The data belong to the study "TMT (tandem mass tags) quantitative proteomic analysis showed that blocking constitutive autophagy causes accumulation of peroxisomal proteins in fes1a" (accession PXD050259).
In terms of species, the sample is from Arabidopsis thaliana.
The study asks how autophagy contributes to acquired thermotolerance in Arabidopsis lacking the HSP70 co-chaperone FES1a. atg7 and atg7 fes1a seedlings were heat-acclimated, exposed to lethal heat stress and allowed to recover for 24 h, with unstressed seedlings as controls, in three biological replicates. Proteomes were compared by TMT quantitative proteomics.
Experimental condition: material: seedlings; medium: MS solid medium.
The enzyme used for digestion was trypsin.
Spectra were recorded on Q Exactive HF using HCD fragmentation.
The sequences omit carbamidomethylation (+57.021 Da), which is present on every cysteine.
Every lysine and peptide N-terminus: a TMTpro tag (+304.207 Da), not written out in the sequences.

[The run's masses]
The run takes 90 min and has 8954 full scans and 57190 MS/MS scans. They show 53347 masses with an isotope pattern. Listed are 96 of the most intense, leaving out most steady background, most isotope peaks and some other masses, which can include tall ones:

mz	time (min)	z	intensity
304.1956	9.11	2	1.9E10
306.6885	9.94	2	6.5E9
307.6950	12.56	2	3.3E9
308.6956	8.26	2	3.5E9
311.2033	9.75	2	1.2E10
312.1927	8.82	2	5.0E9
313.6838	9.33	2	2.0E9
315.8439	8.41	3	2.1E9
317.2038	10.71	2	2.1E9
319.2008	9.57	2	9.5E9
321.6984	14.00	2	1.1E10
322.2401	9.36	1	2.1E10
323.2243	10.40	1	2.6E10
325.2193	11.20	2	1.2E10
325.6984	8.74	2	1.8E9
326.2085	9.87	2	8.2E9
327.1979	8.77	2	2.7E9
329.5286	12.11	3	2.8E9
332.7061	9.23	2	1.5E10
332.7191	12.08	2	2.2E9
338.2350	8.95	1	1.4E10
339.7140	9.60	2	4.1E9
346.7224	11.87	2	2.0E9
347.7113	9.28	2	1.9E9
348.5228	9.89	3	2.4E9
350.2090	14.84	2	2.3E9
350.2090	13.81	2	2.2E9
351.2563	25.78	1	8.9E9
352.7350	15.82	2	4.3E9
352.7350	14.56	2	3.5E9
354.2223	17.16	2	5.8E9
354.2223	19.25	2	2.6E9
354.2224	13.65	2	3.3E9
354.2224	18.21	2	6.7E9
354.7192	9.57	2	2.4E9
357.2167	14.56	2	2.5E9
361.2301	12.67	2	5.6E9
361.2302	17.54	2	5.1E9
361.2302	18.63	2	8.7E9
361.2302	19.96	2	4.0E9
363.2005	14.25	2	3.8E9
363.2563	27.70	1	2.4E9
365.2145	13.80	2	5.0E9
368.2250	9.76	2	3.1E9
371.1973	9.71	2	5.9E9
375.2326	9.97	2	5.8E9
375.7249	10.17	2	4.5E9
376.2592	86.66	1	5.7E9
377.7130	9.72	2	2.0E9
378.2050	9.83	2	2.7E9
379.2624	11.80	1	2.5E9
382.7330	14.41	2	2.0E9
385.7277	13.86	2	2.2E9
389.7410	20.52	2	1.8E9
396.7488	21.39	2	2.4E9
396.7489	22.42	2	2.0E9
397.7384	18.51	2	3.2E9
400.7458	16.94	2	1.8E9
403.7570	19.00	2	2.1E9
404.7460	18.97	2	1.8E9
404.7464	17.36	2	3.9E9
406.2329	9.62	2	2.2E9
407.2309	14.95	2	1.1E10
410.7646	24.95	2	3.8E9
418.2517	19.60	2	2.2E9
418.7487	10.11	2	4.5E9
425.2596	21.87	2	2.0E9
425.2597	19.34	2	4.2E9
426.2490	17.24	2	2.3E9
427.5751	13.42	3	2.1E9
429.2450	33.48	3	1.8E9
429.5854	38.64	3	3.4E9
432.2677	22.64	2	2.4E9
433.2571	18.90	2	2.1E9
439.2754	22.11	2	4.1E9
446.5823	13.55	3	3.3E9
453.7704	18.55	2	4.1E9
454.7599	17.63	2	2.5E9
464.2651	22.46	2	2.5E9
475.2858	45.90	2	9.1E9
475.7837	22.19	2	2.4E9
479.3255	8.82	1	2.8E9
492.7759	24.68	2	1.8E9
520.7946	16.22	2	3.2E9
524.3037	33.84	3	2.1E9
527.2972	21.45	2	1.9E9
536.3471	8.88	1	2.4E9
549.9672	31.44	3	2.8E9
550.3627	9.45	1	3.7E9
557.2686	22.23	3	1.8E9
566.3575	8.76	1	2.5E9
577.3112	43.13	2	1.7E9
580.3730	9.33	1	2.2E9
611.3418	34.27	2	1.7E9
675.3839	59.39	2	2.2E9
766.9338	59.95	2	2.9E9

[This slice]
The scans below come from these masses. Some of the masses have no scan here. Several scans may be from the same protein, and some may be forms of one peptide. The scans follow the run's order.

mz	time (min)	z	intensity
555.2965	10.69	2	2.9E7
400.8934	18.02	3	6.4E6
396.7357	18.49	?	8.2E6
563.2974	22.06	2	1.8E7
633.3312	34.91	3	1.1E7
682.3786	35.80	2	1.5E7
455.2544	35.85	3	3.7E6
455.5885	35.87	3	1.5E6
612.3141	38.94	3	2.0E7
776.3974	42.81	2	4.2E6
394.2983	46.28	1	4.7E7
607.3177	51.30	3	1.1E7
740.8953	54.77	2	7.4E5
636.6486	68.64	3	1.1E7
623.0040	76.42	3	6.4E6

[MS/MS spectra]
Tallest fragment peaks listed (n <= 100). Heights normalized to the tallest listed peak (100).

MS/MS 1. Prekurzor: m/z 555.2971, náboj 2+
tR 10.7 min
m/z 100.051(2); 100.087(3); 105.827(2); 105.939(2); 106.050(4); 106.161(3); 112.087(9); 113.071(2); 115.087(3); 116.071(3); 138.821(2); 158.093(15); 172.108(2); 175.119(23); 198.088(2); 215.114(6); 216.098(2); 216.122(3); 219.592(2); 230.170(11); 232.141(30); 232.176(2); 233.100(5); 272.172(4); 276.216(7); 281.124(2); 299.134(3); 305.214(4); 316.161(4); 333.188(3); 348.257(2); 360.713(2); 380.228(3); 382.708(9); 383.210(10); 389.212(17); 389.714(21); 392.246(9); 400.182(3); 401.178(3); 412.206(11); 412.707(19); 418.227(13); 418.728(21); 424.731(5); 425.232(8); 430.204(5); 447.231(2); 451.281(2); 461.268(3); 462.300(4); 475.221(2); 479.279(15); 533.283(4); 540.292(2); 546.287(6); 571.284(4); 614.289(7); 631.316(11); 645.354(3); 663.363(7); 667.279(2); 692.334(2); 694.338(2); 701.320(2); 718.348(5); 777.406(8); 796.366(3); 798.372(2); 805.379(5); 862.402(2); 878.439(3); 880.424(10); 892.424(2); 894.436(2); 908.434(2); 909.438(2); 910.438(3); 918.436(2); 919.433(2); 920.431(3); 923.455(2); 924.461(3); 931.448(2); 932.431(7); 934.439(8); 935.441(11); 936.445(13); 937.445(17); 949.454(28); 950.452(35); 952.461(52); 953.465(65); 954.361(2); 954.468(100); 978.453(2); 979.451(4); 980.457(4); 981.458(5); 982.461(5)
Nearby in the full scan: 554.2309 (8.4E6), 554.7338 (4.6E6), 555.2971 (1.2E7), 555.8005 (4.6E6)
Sequences that fit:
* SSPSNTGR: confident
Protein: ATP synthase protein YMF19 (YMF19, P93303)
Peaks accounted for: 112.087 [imm. R-NH3], 158.093 [y1-NH3], 175.119 [y1], 215.114 [y2-NH3], 232.141 [y2], 281.124 [int. PSN-H2O], 299.134 [int. PSN], 305.214 [intact tag], 316.161 [y6++], 333.188 [y3], 392.246 [b1], 400.182 [int. PSNT], 430.204 [y4-NH3], 447.231 [y4], 451.281 [a2], 461.268 [b2-H2O], 479.279 [b2], 546.287 [p-H2O++], 614.289 [y6-NH3], 631.316 [y6], 645.354 [b4-H2O], 663.363 [b4], 701.320 [y7-NH3], 718.348 [y7], 777.406 [b5]

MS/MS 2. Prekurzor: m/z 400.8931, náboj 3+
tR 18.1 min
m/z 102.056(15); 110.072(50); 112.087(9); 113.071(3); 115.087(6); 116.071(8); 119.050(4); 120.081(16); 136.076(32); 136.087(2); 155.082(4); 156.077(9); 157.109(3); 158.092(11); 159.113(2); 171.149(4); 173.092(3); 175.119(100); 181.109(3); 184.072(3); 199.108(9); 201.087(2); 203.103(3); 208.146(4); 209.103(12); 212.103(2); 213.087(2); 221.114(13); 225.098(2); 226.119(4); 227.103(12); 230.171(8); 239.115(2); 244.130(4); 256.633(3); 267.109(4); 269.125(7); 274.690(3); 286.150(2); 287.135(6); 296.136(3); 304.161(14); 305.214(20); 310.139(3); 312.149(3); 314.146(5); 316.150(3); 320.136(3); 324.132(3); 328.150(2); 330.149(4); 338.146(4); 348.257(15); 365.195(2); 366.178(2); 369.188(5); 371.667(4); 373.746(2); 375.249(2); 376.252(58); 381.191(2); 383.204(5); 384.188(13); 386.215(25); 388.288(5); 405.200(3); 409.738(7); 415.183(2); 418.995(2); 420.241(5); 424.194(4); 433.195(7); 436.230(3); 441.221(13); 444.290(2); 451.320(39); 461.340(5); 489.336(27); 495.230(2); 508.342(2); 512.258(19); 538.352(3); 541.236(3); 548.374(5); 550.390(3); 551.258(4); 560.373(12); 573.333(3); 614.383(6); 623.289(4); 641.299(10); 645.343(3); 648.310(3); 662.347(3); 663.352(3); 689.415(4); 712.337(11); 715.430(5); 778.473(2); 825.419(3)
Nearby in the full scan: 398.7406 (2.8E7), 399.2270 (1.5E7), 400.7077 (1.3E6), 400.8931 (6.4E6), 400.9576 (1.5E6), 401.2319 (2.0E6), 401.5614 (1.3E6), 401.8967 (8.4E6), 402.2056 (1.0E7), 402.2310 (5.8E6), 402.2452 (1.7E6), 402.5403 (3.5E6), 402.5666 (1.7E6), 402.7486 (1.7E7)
Sequences that fit:
* AIAEAHER: confident
Protein: Calmodulin-binding transcription activator 4 (CAMTA4, Q9FYG2)
Peaks accounted for: 102.056 [imm. E], 110.072 [imm. H], 112.087 [imm. R-NH3], 157.109 [y1-H2O], 158.092 [y1-NH3], 173.092 [int. AE-CO], 175.119 [y1], 181.109 [int. AH-CO], 201.087 [int. AE], 209.103 [int. AH], 221.114 [y3++], 239.115 [int. HE-CO], 256.633 [y4++], 267.109 [int. HE], 286.150 [y2-H2O], 287.135 [y2-NH3], 304.161 [y2], 305.214 [intact tag], 312.149 [y5-H2O++], 320.136 [int. EAH-H2O], 338.146 [int. EAH], 348.257 [a1], 376.252 [b1], 424.194 [y3-NH3], 441.221 [y3], 461.340 [a2], 489.336 [b2], 495.230 [y4-NH3], 512.258 [y4], 560.373 [b3], 623.289 [y5-H2O], 641.299 [y5], 689.415 [b4], 712.337 [y6], 825.419 [y7]

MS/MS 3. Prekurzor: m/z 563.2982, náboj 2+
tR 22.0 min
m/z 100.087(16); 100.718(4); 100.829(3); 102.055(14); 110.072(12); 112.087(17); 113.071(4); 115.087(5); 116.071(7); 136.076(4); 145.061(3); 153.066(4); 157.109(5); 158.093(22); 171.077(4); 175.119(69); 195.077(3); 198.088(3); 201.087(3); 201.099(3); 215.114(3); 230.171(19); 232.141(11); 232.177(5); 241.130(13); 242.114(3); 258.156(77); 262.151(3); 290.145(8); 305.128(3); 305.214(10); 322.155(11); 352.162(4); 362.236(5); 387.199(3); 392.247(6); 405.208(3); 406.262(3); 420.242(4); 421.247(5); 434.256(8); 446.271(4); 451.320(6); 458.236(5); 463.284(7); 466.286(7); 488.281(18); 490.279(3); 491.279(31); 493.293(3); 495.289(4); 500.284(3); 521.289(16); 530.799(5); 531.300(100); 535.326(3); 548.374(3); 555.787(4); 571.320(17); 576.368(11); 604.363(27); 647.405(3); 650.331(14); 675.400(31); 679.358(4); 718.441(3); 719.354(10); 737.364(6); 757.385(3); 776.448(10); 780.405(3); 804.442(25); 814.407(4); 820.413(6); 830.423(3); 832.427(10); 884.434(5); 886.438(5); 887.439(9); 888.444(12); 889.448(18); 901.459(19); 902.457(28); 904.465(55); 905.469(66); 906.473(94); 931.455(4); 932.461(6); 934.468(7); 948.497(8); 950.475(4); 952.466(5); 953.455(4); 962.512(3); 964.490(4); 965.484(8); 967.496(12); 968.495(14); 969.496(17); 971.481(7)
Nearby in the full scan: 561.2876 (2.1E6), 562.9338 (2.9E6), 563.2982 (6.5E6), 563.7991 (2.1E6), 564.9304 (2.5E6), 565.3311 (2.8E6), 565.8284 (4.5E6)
Sequences that fit:
* GEIAEM(+15.99)R: confident
Protein: Protein translocase subunit SECA1, chloroplastic (SECA1, Q9SYI0)
Peaks accounted for: 102.055 [imm. E], 112.087 [imm. R-NH3], 157.109 [y1-H2O], 158.093 [y1-NH3], 175.119 [y1], 258.156 [y2-CH4SO], 305.128 [y2-NH3], 305.214 [intact tag], 322.155 [y2], 362.236 [b1], 387.199 [y3-CH4SO], 458.236 [y4-CH4SO], 463.284 [a2], 491.279 [b2], 531.300 [p-CH4SO++], 571.320 [y5-CH4SO], 576.368 [a3], 604.363 [b3], 647.405 [a4], 675.400 [b4], 776.448 [a5], 804.442 [b5]

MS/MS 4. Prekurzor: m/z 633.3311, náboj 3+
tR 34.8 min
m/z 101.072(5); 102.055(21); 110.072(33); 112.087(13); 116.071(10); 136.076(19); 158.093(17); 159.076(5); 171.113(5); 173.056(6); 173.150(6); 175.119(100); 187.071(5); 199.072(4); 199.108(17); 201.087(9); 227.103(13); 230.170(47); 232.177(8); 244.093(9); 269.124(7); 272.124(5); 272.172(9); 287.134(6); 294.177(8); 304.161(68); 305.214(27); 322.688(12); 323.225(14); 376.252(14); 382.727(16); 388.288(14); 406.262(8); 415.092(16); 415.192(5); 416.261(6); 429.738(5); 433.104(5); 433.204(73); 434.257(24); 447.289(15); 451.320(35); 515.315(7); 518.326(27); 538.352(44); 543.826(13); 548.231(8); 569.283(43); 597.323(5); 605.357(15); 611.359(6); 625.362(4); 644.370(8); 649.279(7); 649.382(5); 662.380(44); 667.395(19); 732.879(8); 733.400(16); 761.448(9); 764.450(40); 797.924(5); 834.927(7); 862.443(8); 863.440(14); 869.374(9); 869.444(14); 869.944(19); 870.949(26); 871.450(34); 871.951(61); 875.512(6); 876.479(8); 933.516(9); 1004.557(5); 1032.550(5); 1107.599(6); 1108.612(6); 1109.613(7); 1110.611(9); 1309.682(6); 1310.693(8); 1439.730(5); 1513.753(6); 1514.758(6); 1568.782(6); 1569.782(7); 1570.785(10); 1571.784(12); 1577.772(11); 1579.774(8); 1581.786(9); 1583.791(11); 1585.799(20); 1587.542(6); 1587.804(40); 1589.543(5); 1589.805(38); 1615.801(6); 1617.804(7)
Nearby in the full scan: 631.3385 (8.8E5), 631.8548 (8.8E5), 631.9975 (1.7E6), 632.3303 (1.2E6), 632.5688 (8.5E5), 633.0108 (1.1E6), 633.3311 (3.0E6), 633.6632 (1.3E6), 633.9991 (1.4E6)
Sequences that fit:
* EYKGYTDEER: confident
Protein: Protein translocase subunit SECA1, chloroplastic (SECA1, Q9SYI0)
Peaks accounted for: 102.055 [imm. E], 112.087 [imm. R-NH3], 136.076 [imm. Y], 158.093 [y1-NH3], 175.119 [y1], 287.134 [y2-NH3], 304.161 [y2], 305.214 [intact tag], 406.262 [a1], 415.192 [y3-H2O], 433.204 [y3], 434.257 [b1], 515.315 [b3++], 543.826 [b4++], 548.231 [y4], 597.323 [b2], 625.362 [b5++], 649.279 [y5], 733.400 [b7++], 797.924 [b8++], 862.443 [b9++], 869.374 [y7]

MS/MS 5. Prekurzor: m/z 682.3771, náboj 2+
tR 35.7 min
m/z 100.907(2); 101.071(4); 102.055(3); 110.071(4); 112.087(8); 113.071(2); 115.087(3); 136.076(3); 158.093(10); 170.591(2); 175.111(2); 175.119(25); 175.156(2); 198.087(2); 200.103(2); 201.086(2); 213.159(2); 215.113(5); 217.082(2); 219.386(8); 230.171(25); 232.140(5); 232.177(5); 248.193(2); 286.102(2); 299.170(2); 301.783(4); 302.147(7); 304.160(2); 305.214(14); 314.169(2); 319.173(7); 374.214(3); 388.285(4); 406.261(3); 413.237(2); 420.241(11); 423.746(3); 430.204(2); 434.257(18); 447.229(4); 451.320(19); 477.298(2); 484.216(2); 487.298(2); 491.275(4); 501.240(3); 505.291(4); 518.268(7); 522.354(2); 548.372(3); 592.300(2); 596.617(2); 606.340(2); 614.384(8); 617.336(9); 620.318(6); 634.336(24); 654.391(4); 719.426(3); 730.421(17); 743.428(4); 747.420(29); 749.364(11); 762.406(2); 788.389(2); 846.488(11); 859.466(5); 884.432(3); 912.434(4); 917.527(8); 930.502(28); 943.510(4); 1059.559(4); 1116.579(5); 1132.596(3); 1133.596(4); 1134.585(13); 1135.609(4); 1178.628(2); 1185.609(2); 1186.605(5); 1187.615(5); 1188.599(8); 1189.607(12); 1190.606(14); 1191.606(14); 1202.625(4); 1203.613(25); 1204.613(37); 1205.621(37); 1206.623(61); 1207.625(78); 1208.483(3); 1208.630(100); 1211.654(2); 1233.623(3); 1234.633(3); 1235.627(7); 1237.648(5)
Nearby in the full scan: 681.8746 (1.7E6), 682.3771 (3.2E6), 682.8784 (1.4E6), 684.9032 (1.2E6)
Sequences that fit:
* EAEIVAQSGR: confident
Protein: Protein translocase subunit SECA1, chloroplastic (SECA1, Q9SYI0)
Peaks accounted for: 101.071 [imm. Q], 102.055 [imm. E], 112.087 [imm. R-NH3], 158.093 [y1-NH3], 175.119 [y1], 215.113 [y2-NH3], 232.140 [y2], 299.170 [int. VAQ], 302.147 [y3-NH3], 305.214 [intact tag], 314.169 [int. AEI], 319.173 [y3], 406.261 [a1], 413.237 [int. AEIV], 430.204 [y4-NH3], 434.257 [b1], 447.229 [y4], 477.298 [a2], 501.240 [y5-NH3], 505.291 [b2], 518.268 [y5], 606.340 [a3], 617.336 [y6], 634.336 [b3], 719.426 [a4], 730.421 [y7], 747.420 [b4], 846.488 [b5], 859.466 [y8], 917.527 [b6], 930.502 [y9]

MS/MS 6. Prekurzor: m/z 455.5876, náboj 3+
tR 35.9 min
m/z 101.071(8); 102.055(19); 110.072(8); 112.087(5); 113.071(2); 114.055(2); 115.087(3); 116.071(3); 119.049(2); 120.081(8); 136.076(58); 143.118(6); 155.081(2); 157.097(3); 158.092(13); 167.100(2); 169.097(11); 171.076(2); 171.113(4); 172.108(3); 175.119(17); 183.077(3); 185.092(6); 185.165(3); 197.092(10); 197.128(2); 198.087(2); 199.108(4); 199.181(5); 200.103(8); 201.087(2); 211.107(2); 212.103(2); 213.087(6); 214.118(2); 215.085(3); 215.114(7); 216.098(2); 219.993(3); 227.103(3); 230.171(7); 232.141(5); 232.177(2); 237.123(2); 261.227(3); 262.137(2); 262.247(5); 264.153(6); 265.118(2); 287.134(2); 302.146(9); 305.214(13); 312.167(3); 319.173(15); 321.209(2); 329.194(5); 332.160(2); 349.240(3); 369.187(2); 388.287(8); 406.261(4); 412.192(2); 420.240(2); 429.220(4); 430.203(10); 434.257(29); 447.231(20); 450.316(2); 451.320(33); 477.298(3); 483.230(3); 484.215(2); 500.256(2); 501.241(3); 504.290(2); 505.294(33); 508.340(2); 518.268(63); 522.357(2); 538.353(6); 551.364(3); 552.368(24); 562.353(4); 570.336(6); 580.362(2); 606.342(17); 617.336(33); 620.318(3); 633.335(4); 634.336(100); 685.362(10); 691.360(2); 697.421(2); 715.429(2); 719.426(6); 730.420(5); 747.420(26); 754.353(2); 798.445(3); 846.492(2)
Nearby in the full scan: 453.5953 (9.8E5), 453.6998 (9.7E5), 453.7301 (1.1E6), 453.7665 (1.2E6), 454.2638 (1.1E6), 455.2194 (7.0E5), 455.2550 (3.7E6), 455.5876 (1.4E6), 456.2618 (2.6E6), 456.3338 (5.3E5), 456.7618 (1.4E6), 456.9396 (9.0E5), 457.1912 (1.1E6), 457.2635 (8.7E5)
Sequences that fit:
* EAEIVAQSGR picked at isotope +1: confident
Protein: Protein translocase subunit SECA1, chloroplastic (SECA1, Q9SYI0)
Peaks accounted for: 101.071 [imm. Q], 102.055 [imm. E], 112.087 [imm. R-NH3], 143.118 [int. VA-CO], 158.092 [y1-NH3], 171.113 [int. VA], 172.108 [int. AQ-CO], 175.119 [y1], 183.077 [int. AE-H2O], 198.087 [int. QS-H2O], 200.103 [int. AQ], 201.087 [int. AE], 215.114 [y2-NH3], 216.098 [int. QS], 232.141 [y2], 287.134 [int. AQS], 302.146 [y3-NH3], 305.214 [intact tag], 319.173 [y3], 406.261 [a1], 429.220 [y4-H2O], 430.203 [y4-NH3], 434.257 [b1], 447.231 [y4], 477.298 [a2], 500.256 [y5-H2O], 501.241 [y5-NH3], 505.294 [b2], 518.268 [y5], 606.342 [a3], 617.336 [y6], 634.336 [b3], 719.426 [a4], 730.420 [y7], 747.420 [b4], 846.492 [b5]

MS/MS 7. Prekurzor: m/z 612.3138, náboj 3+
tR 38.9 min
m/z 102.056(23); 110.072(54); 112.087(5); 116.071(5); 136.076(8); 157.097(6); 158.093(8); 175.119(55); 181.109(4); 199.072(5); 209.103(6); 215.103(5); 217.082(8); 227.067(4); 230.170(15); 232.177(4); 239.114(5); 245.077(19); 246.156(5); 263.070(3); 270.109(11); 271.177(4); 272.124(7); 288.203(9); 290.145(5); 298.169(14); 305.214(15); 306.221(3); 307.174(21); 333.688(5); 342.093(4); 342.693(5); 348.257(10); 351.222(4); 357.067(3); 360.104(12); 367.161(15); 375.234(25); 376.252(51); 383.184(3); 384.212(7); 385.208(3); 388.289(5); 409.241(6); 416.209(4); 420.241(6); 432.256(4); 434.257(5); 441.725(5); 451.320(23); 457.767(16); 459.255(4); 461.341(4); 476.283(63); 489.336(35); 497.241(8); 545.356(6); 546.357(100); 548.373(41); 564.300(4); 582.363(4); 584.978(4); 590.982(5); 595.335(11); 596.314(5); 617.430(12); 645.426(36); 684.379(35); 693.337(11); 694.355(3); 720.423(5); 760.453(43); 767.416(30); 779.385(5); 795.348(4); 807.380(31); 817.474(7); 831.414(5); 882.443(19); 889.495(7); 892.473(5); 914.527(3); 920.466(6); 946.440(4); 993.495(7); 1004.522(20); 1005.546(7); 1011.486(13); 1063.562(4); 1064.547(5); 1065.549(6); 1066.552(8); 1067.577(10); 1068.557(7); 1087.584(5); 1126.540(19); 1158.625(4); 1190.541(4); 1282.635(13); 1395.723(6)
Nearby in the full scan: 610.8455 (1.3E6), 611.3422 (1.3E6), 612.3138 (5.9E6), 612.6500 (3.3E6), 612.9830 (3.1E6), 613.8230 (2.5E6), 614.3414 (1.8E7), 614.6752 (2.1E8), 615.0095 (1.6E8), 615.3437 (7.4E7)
Sequences that fit:
* ALGVDEDM(+15.99)AHTSIR: confident
Protein: Cysteine desulfurase, mitochondrial (NIFS1, O49543)
Peaks accounted for: 102.056 [imm. E], 110.072 [imm. H], 112.087 [imm. R-NH3], 157.097 [int. GV], 158.093 [y1-NH3], 175.119 [y1], 181.109 [int. AH-CO], 209.103 [int. AH], 215.103 [int. VD], 217.082 [int. DE-CO], 227.067 [int. DE-H2O], 239.114 [int. HT], 245.077 [int. DE], 263.070 [int. DM(+15.99)], 271.177 [y2-NH3], 272.124 [int. GVD], 288.203 [y2], 298.169 [y5-H2O++], 305.214 [intact tag], 307.174 [y5++], 333.688 [y6-H2O++], 342.093 [int. DED-H2O], 342.693 [y6++], 348.257 [a1], 360.104 [int. DED], 375.234 [y3], 376.252 [b1], 384.212 [y7-CH4SO++], 385.208 [int. LGVD], 416.209 [y7++], 459.255 [y4-NH3], 461.341 [a2], 476.283 [y4], 489.336 [b2], 546.357 [b3], 590.982 [p-CH4SO+++], 595.335 [y5-H2O], 596.314 [y5-NH3], 617.430 [a4], 645.426 [b4], 684.379 [y6], 760.453 [b5], 767.416 [y7-CH4SO], 831.414 [y7], 882.443 [y8-CH4SO], 889.495 [b6], 946.440 [y8], 1004.522 [b7], 1011.486 [y9-CH4SO]

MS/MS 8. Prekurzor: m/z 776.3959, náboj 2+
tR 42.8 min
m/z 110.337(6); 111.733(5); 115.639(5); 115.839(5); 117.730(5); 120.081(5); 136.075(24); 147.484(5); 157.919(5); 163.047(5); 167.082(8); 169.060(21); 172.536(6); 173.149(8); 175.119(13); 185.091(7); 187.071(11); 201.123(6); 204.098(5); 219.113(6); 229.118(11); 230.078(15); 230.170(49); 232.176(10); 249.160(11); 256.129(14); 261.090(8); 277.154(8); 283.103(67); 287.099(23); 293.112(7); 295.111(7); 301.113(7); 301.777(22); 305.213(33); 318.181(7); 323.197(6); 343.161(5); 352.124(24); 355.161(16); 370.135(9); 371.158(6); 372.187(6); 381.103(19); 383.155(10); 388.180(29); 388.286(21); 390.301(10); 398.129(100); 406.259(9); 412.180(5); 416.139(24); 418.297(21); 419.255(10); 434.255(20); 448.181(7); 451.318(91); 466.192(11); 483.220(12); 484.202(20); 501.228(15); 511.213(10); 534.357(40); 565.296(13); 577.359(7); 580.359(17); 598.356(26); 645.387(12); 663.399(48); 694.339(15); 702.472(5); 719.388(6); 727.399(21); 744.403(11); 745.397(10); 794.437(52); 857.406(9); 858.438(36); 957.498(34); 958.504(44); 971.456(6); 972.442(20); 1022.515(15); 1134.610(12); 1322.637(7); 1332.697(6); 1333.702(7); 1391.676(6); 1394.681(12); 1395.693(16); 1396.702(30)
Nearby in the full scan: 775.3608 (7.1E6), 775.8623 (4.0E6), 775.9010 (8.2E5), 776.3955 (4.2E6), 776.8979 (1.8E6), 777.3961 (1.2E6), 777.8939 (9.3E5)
Sequences that fit:
* EMEYDEK: confident
Protein: Cysteine desulfurase, mitochondrial (NIFS1, O49543)
Peaks accounted for: 136.075 [imm. Y], 305.213 [intact tag], 406.259 [a1], 434.255 [b1], 451.318 [y1], 565.296 [b2], 580.359 [y2], 694.339 [b3], 857.406 [b4], 858.438 [y4]

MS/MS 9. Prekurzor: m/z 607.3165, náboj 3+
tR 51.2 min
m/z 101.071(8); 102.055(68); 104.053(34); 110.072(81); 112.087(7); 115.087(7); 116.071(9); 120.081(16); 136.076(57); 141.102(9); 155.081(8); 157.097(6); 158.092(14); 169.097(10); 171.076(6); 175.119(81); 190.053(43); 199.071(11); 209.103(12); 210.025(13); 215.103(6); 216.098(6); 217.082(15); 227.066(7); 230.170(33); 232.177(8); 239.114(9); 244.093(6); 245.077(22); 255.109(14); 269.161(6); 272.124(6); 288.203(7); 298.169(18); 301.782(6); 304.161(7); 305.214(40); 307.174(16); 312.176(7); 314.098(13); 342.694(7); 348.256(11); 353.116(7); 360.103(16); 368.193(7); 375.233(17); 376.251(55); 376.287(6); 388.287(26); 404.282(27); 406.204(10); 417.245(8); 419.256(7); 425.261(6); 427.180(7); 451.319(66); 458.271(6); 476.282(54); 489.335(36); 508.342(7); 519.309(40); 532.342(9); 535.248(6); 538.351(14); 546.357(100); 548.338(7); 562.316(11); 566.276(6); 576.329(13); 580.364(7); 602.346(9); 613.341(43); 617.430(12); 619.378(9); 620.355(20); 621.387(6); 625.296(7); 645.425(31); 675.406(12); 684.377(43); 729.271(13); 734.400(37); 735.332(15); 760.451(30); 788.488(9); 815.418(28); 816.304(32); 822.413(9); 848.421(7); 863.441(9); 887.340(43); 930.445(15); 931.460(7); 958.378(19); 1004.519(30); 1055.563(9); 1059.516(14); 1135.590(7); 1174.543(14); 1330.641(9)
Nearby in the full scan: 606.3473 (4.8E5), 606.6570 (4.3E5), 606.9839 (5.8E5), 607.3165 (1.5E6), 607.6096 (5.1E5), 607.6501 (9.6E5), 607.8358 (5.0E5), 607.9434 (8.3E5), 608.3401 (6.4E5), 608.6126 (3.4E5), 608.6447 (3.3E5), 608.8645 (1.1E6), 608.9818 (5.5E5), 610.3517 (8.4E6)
Sequences that fit:
* ALGVDEDMAHTSIR picked at isotope +1: confident
Protein: Cysteine desulfurase, mitochondrial (NIFS1, O49543)
Peaks accounted for: 102.055 [imm. E], 104.053 [imm. M], 110.072 [imm. H], 112.087 [imm. R-NH3], 158.092 [y1-NH3], 175.119 [y1], 272.124 [int. GVD], 288.203 [y2], 298.169 [y5-H2O++], 305.214 [intact tag], 307.174 [y5++], 342.694 [y6++], 348.256 [a1], 360.103 [int. DED], 375.233 [y3], 376.251 [b1], 458.271 [y4-H2O], 476.282 [y4], 489.335 [b2], 546.357 [b3], 613.341 [y5], 617.430 [a4], 645.425 [b4], 684.377 [y6], 760.451 [b5], 815.418 [y7], 930.445 [y8], 1004.519 [b7]

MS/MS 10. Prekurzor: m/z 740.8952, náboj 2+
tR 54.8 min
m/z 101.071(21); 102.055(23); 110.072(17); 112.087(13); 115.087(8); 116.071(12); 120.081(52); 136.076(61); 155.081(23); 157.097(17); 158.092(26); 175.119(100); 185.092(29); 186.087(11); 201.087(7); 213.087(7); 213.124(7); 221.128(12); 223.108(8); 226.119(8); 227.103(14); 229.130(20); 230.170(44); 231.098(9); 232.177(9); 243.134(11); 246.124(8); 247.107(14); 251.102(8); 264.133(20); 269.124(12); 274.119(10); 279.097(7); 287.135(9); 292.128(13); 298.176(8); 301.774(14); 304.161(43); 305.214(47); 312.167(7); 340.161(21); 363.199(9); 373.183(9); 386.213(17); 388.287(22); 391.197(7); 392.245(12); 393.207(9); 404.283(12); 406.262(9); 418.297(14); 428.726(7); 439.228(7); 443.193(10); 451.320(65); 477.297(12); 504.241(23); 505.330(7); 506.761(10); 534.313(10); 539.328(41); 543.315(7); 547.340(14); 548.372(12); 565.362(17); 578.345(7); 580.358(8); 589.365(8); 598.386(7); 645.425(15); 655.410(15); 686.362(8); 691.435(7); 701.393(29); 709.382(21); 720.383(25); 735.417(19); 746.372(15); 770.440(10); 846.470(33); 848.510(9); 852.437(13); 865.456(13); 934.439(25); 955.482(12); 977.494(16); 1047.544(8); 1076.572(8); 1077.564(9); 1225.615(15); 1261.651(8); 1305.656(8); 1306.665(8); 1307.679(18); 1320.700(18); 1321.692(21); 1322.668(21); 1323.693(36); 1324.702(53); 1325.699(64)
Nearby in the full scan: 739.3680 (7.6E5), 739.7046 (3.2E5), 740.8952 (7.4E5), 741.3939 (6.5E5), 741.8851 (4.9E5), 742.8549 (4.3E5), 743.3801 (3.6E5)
Sequences that fit:
* SLTELEAEER: confident
Protein: Protein translocase subunit SECA1, chloroplastic (SECA1, Q9SYI0)
Peaks accounted for: 102.055 [imm. E], 112.087 [imm. R-NH3], 158.092 [y1-NH3], 175.119 [y1], 287.135 [y2-NH3], 304.161 [y2], 305.214 [intact tag], 392.245 [b1], 504.241 [y4], 505.330 [b2], 735.417 [b4], 746.372 [y6], 848.510 [b5], 1306.665 [b9]

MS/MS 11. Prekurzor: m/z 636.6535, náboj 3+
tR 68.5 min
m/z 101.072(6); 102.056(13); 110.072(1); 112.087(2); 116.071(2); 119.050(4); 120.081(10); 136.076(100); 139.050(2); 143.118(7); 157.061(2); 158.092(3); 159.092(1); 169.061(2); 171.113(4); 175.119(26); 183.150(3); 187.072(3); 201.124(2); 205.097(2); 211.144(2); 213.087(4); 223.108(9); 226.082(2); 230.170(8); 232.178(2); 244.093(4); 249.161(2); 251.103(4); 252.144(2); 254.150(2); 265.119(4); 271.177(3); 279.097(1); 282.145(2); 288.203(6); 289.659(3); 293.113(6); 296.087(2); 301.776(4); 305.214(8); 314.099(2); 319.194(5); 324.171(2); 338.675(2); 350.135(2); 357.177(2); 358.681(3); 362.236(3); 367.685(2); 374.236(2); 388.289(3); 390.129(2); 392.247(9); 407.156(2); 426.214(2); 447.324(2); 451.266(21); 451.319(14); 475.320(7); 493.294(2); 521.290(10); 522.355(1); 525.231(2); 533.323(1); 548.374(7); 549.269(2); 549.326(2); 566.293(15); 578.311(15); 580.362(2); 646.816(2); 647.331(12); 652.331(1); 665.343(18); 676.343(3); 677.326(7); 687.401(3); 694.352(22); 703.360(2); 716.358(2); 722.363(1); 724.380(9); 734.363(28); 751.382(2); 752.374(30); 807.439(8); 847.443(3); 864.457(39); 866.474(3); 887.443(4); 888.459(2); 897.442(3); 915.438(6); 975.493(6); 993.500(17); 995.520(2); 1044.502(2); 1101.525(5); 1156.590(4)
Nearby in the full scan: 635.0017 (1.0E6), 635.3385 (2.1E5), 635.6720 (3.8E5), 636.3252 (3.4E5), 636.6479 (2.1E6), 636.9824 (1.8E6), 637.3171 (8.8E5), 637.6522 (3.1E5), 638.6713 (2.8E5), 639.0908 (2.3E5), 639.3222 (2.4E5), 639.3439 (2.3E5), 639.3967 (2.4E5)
Sequences that fit:
* SEGSSYEGLQDYLR: fairly confident
Protein: Protein translocase subunit SECA1, chloroplastic (SECA1, Q9SYI0)
Peaks accounted for: 101.072 [imm. Q], 102.056 [imm. E], 112.087 [imm. R-NH3], 136.076 [imm. Y], 143.118 [int. GL-CO], 158.092 [y1-NH3], 169.061 [int. EG-H2O], 171.113 [int. GL], 175.119 [y1], 187.072 [int. EG], 223.108 [int. SY-CO], 244.093 [int. QD], 251.103 [int. SY], 265.119 [int. YE-CO], 271.177 [y2-NH3], 279.097 [int. DY], 288.203 [y2], 293.113 [int. YE], 305.214 [intact tag], 338.675 [y5-H2O++], 350.135 [int. YEG], 357.177 [int. LQD], 392.247 [b1], 407.156 [int. QDY], 451.266 [y3], 493.294 [a2], 521.290 [b2], 549.269 [y4-NH3], 566.293 [y4], 578.311 [b3], 647.331 [b4-H2O], 665.343 [b4], 676.343 [y5-H2O], 677.326 [y5-NH3], 694.352 [y5], 724.380 [a5], 734.363 [b5-H2O], 752.374 [b5], 807.439 [y6], 864.457 [y7], 887.443 [a6], 915.438 [b6], 975.493 [y8-H2O], 993.500 [y8]

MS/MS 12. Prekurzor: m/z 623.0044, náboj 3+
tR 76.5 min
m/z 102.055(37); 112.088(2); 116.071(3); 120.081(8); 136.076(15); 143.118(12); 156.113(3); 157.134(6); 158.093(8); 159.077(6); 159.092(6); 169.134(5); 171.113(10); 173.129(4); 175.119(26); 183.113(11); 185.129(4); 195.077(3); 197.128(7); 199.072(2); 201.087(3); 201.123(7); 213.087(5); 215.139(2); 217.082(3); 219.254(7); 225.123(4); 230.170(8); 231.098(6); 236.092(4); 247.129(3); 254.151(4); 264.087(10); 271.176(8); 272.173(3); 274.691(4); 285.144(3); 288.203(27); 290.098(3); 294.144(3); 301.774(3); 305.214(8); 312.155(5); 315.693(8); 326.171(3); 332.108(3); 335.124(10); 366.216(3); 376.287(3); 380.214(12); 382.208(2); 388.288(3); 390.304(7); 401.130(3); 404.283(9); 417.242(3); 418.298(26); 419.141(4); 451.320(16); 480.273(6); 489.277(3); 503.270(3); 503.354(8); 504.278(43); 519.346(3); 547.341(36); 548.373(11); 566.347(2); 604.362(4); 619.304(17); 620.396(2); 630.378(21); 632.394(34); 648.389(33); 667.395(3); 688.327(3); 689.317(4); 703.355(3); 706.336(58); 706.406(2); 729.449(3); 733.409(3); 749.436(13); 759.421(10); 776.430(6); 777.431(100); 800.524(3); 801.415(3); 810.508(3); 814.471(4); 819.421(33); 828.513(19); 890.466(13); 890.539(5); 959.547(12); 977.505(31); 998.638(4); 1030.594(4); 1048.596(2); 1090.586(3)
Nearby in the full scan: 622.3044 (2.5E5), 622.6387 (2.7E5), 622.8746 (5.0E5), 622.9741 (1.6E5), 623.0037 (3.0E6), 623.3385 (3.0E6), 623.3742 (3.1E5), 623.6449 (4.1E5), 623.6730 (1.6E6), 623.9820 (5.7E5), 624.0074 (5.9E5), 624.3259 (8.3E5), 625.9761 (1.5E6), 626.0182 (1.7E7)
Sequences that fit:
* LETEISALSDSELR: confident
Protein: Protein translocase subunit SECA1, chloroplastic (SECA1, Q9SYI0)
Peaks accounted for: 102.055 [imm. E], 112.088 [imm. R-NH3], 157.134 [int. AL-CO], 158.093 [y1-NH3], 159.077 [int. SA], 173.129 [int. IS-CO], 175.119 [y1], 183.113 [int. IS-H2O], 185.129 [int. AL], 199.072 [int. SE-H2O], 201.123 [int. IS], 213.087 [int. ET-H2O], 217.082 [int. SE], 231.098 [int. ET], 271.176 [y2-NH3], 288.203 [y2], 290.098 [int. SDS], 305.214 [intact tag], 332.108 [int. DSE], 390.304 [a1], 417.242 [y3], 418.298 [b1], 419.141 [int. SDSE], 504.278 [y4], 519.346 [a2], 547.341 [b2], 619.304 [y5], 620.396 [a3], 630.378 [b3-H2O], 648.389 [b3], 688.327 [y6-H2O], 689.317 [y6-NH3], 706.336 [y6], 749.436 [a4], 759.421 [b4-H2O], 777.431 [b4], 801.415 [y7-H2O], 819.421 [y7], 890.466 [y8]

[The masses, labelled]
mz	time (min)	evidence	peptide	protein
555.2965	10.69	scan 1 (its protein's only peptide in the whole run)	SSPSNTGR	YMF19 (rests on one peptide)
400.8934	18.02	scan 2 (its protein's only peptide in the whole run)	AIAEAHER	CAMTA4 (rests on one peptide)
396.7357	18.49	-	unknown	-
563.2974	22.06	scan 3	GEIAEM(+15.99)R	SECA1
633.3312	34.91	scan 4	EYKGYTDEER	SECA1
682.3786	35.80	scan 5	EAEIVAQSGR	SECA1
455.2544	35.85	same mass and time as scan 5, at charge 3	EAEIVAQSGR	SECA1
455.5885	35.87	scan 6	EAEIVAQSGR picked at isotope +1	SECA1
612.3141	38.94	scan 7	ALGVDEDM(+15.99)AHTSIR	NIFS1
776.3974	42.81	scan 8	EMEYDEK	NIFS1
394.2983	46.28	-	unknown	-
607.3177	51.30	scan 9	ALGVDEDMAHTSIR picked at isotope +1	NIFS1
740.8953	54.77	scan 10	SLTELEAEER	SECA1
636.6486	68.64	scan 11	SEGSSYEGLQDYLR	SECA1
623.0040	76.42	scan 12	LETEISALSDSELR	SECA1

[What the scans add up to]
- Scans 3, 4, 5, 6, 10, 11 and 12: 6 peptides of Protein translocase subunit SECA1, chloroplastic (SECA1, Q9SYI0). These scans cover residues 105-118, 171-177, 544-553, 646-655, 683-692 and 873-886 of its 1022 residues.
- Scans 7, 8 and 9: 2 peptides of Cysteine desulfurase, mitochondrial (NIFS1, O49543). These scans cover residues 310-316 and 390-403 of its 453 residues.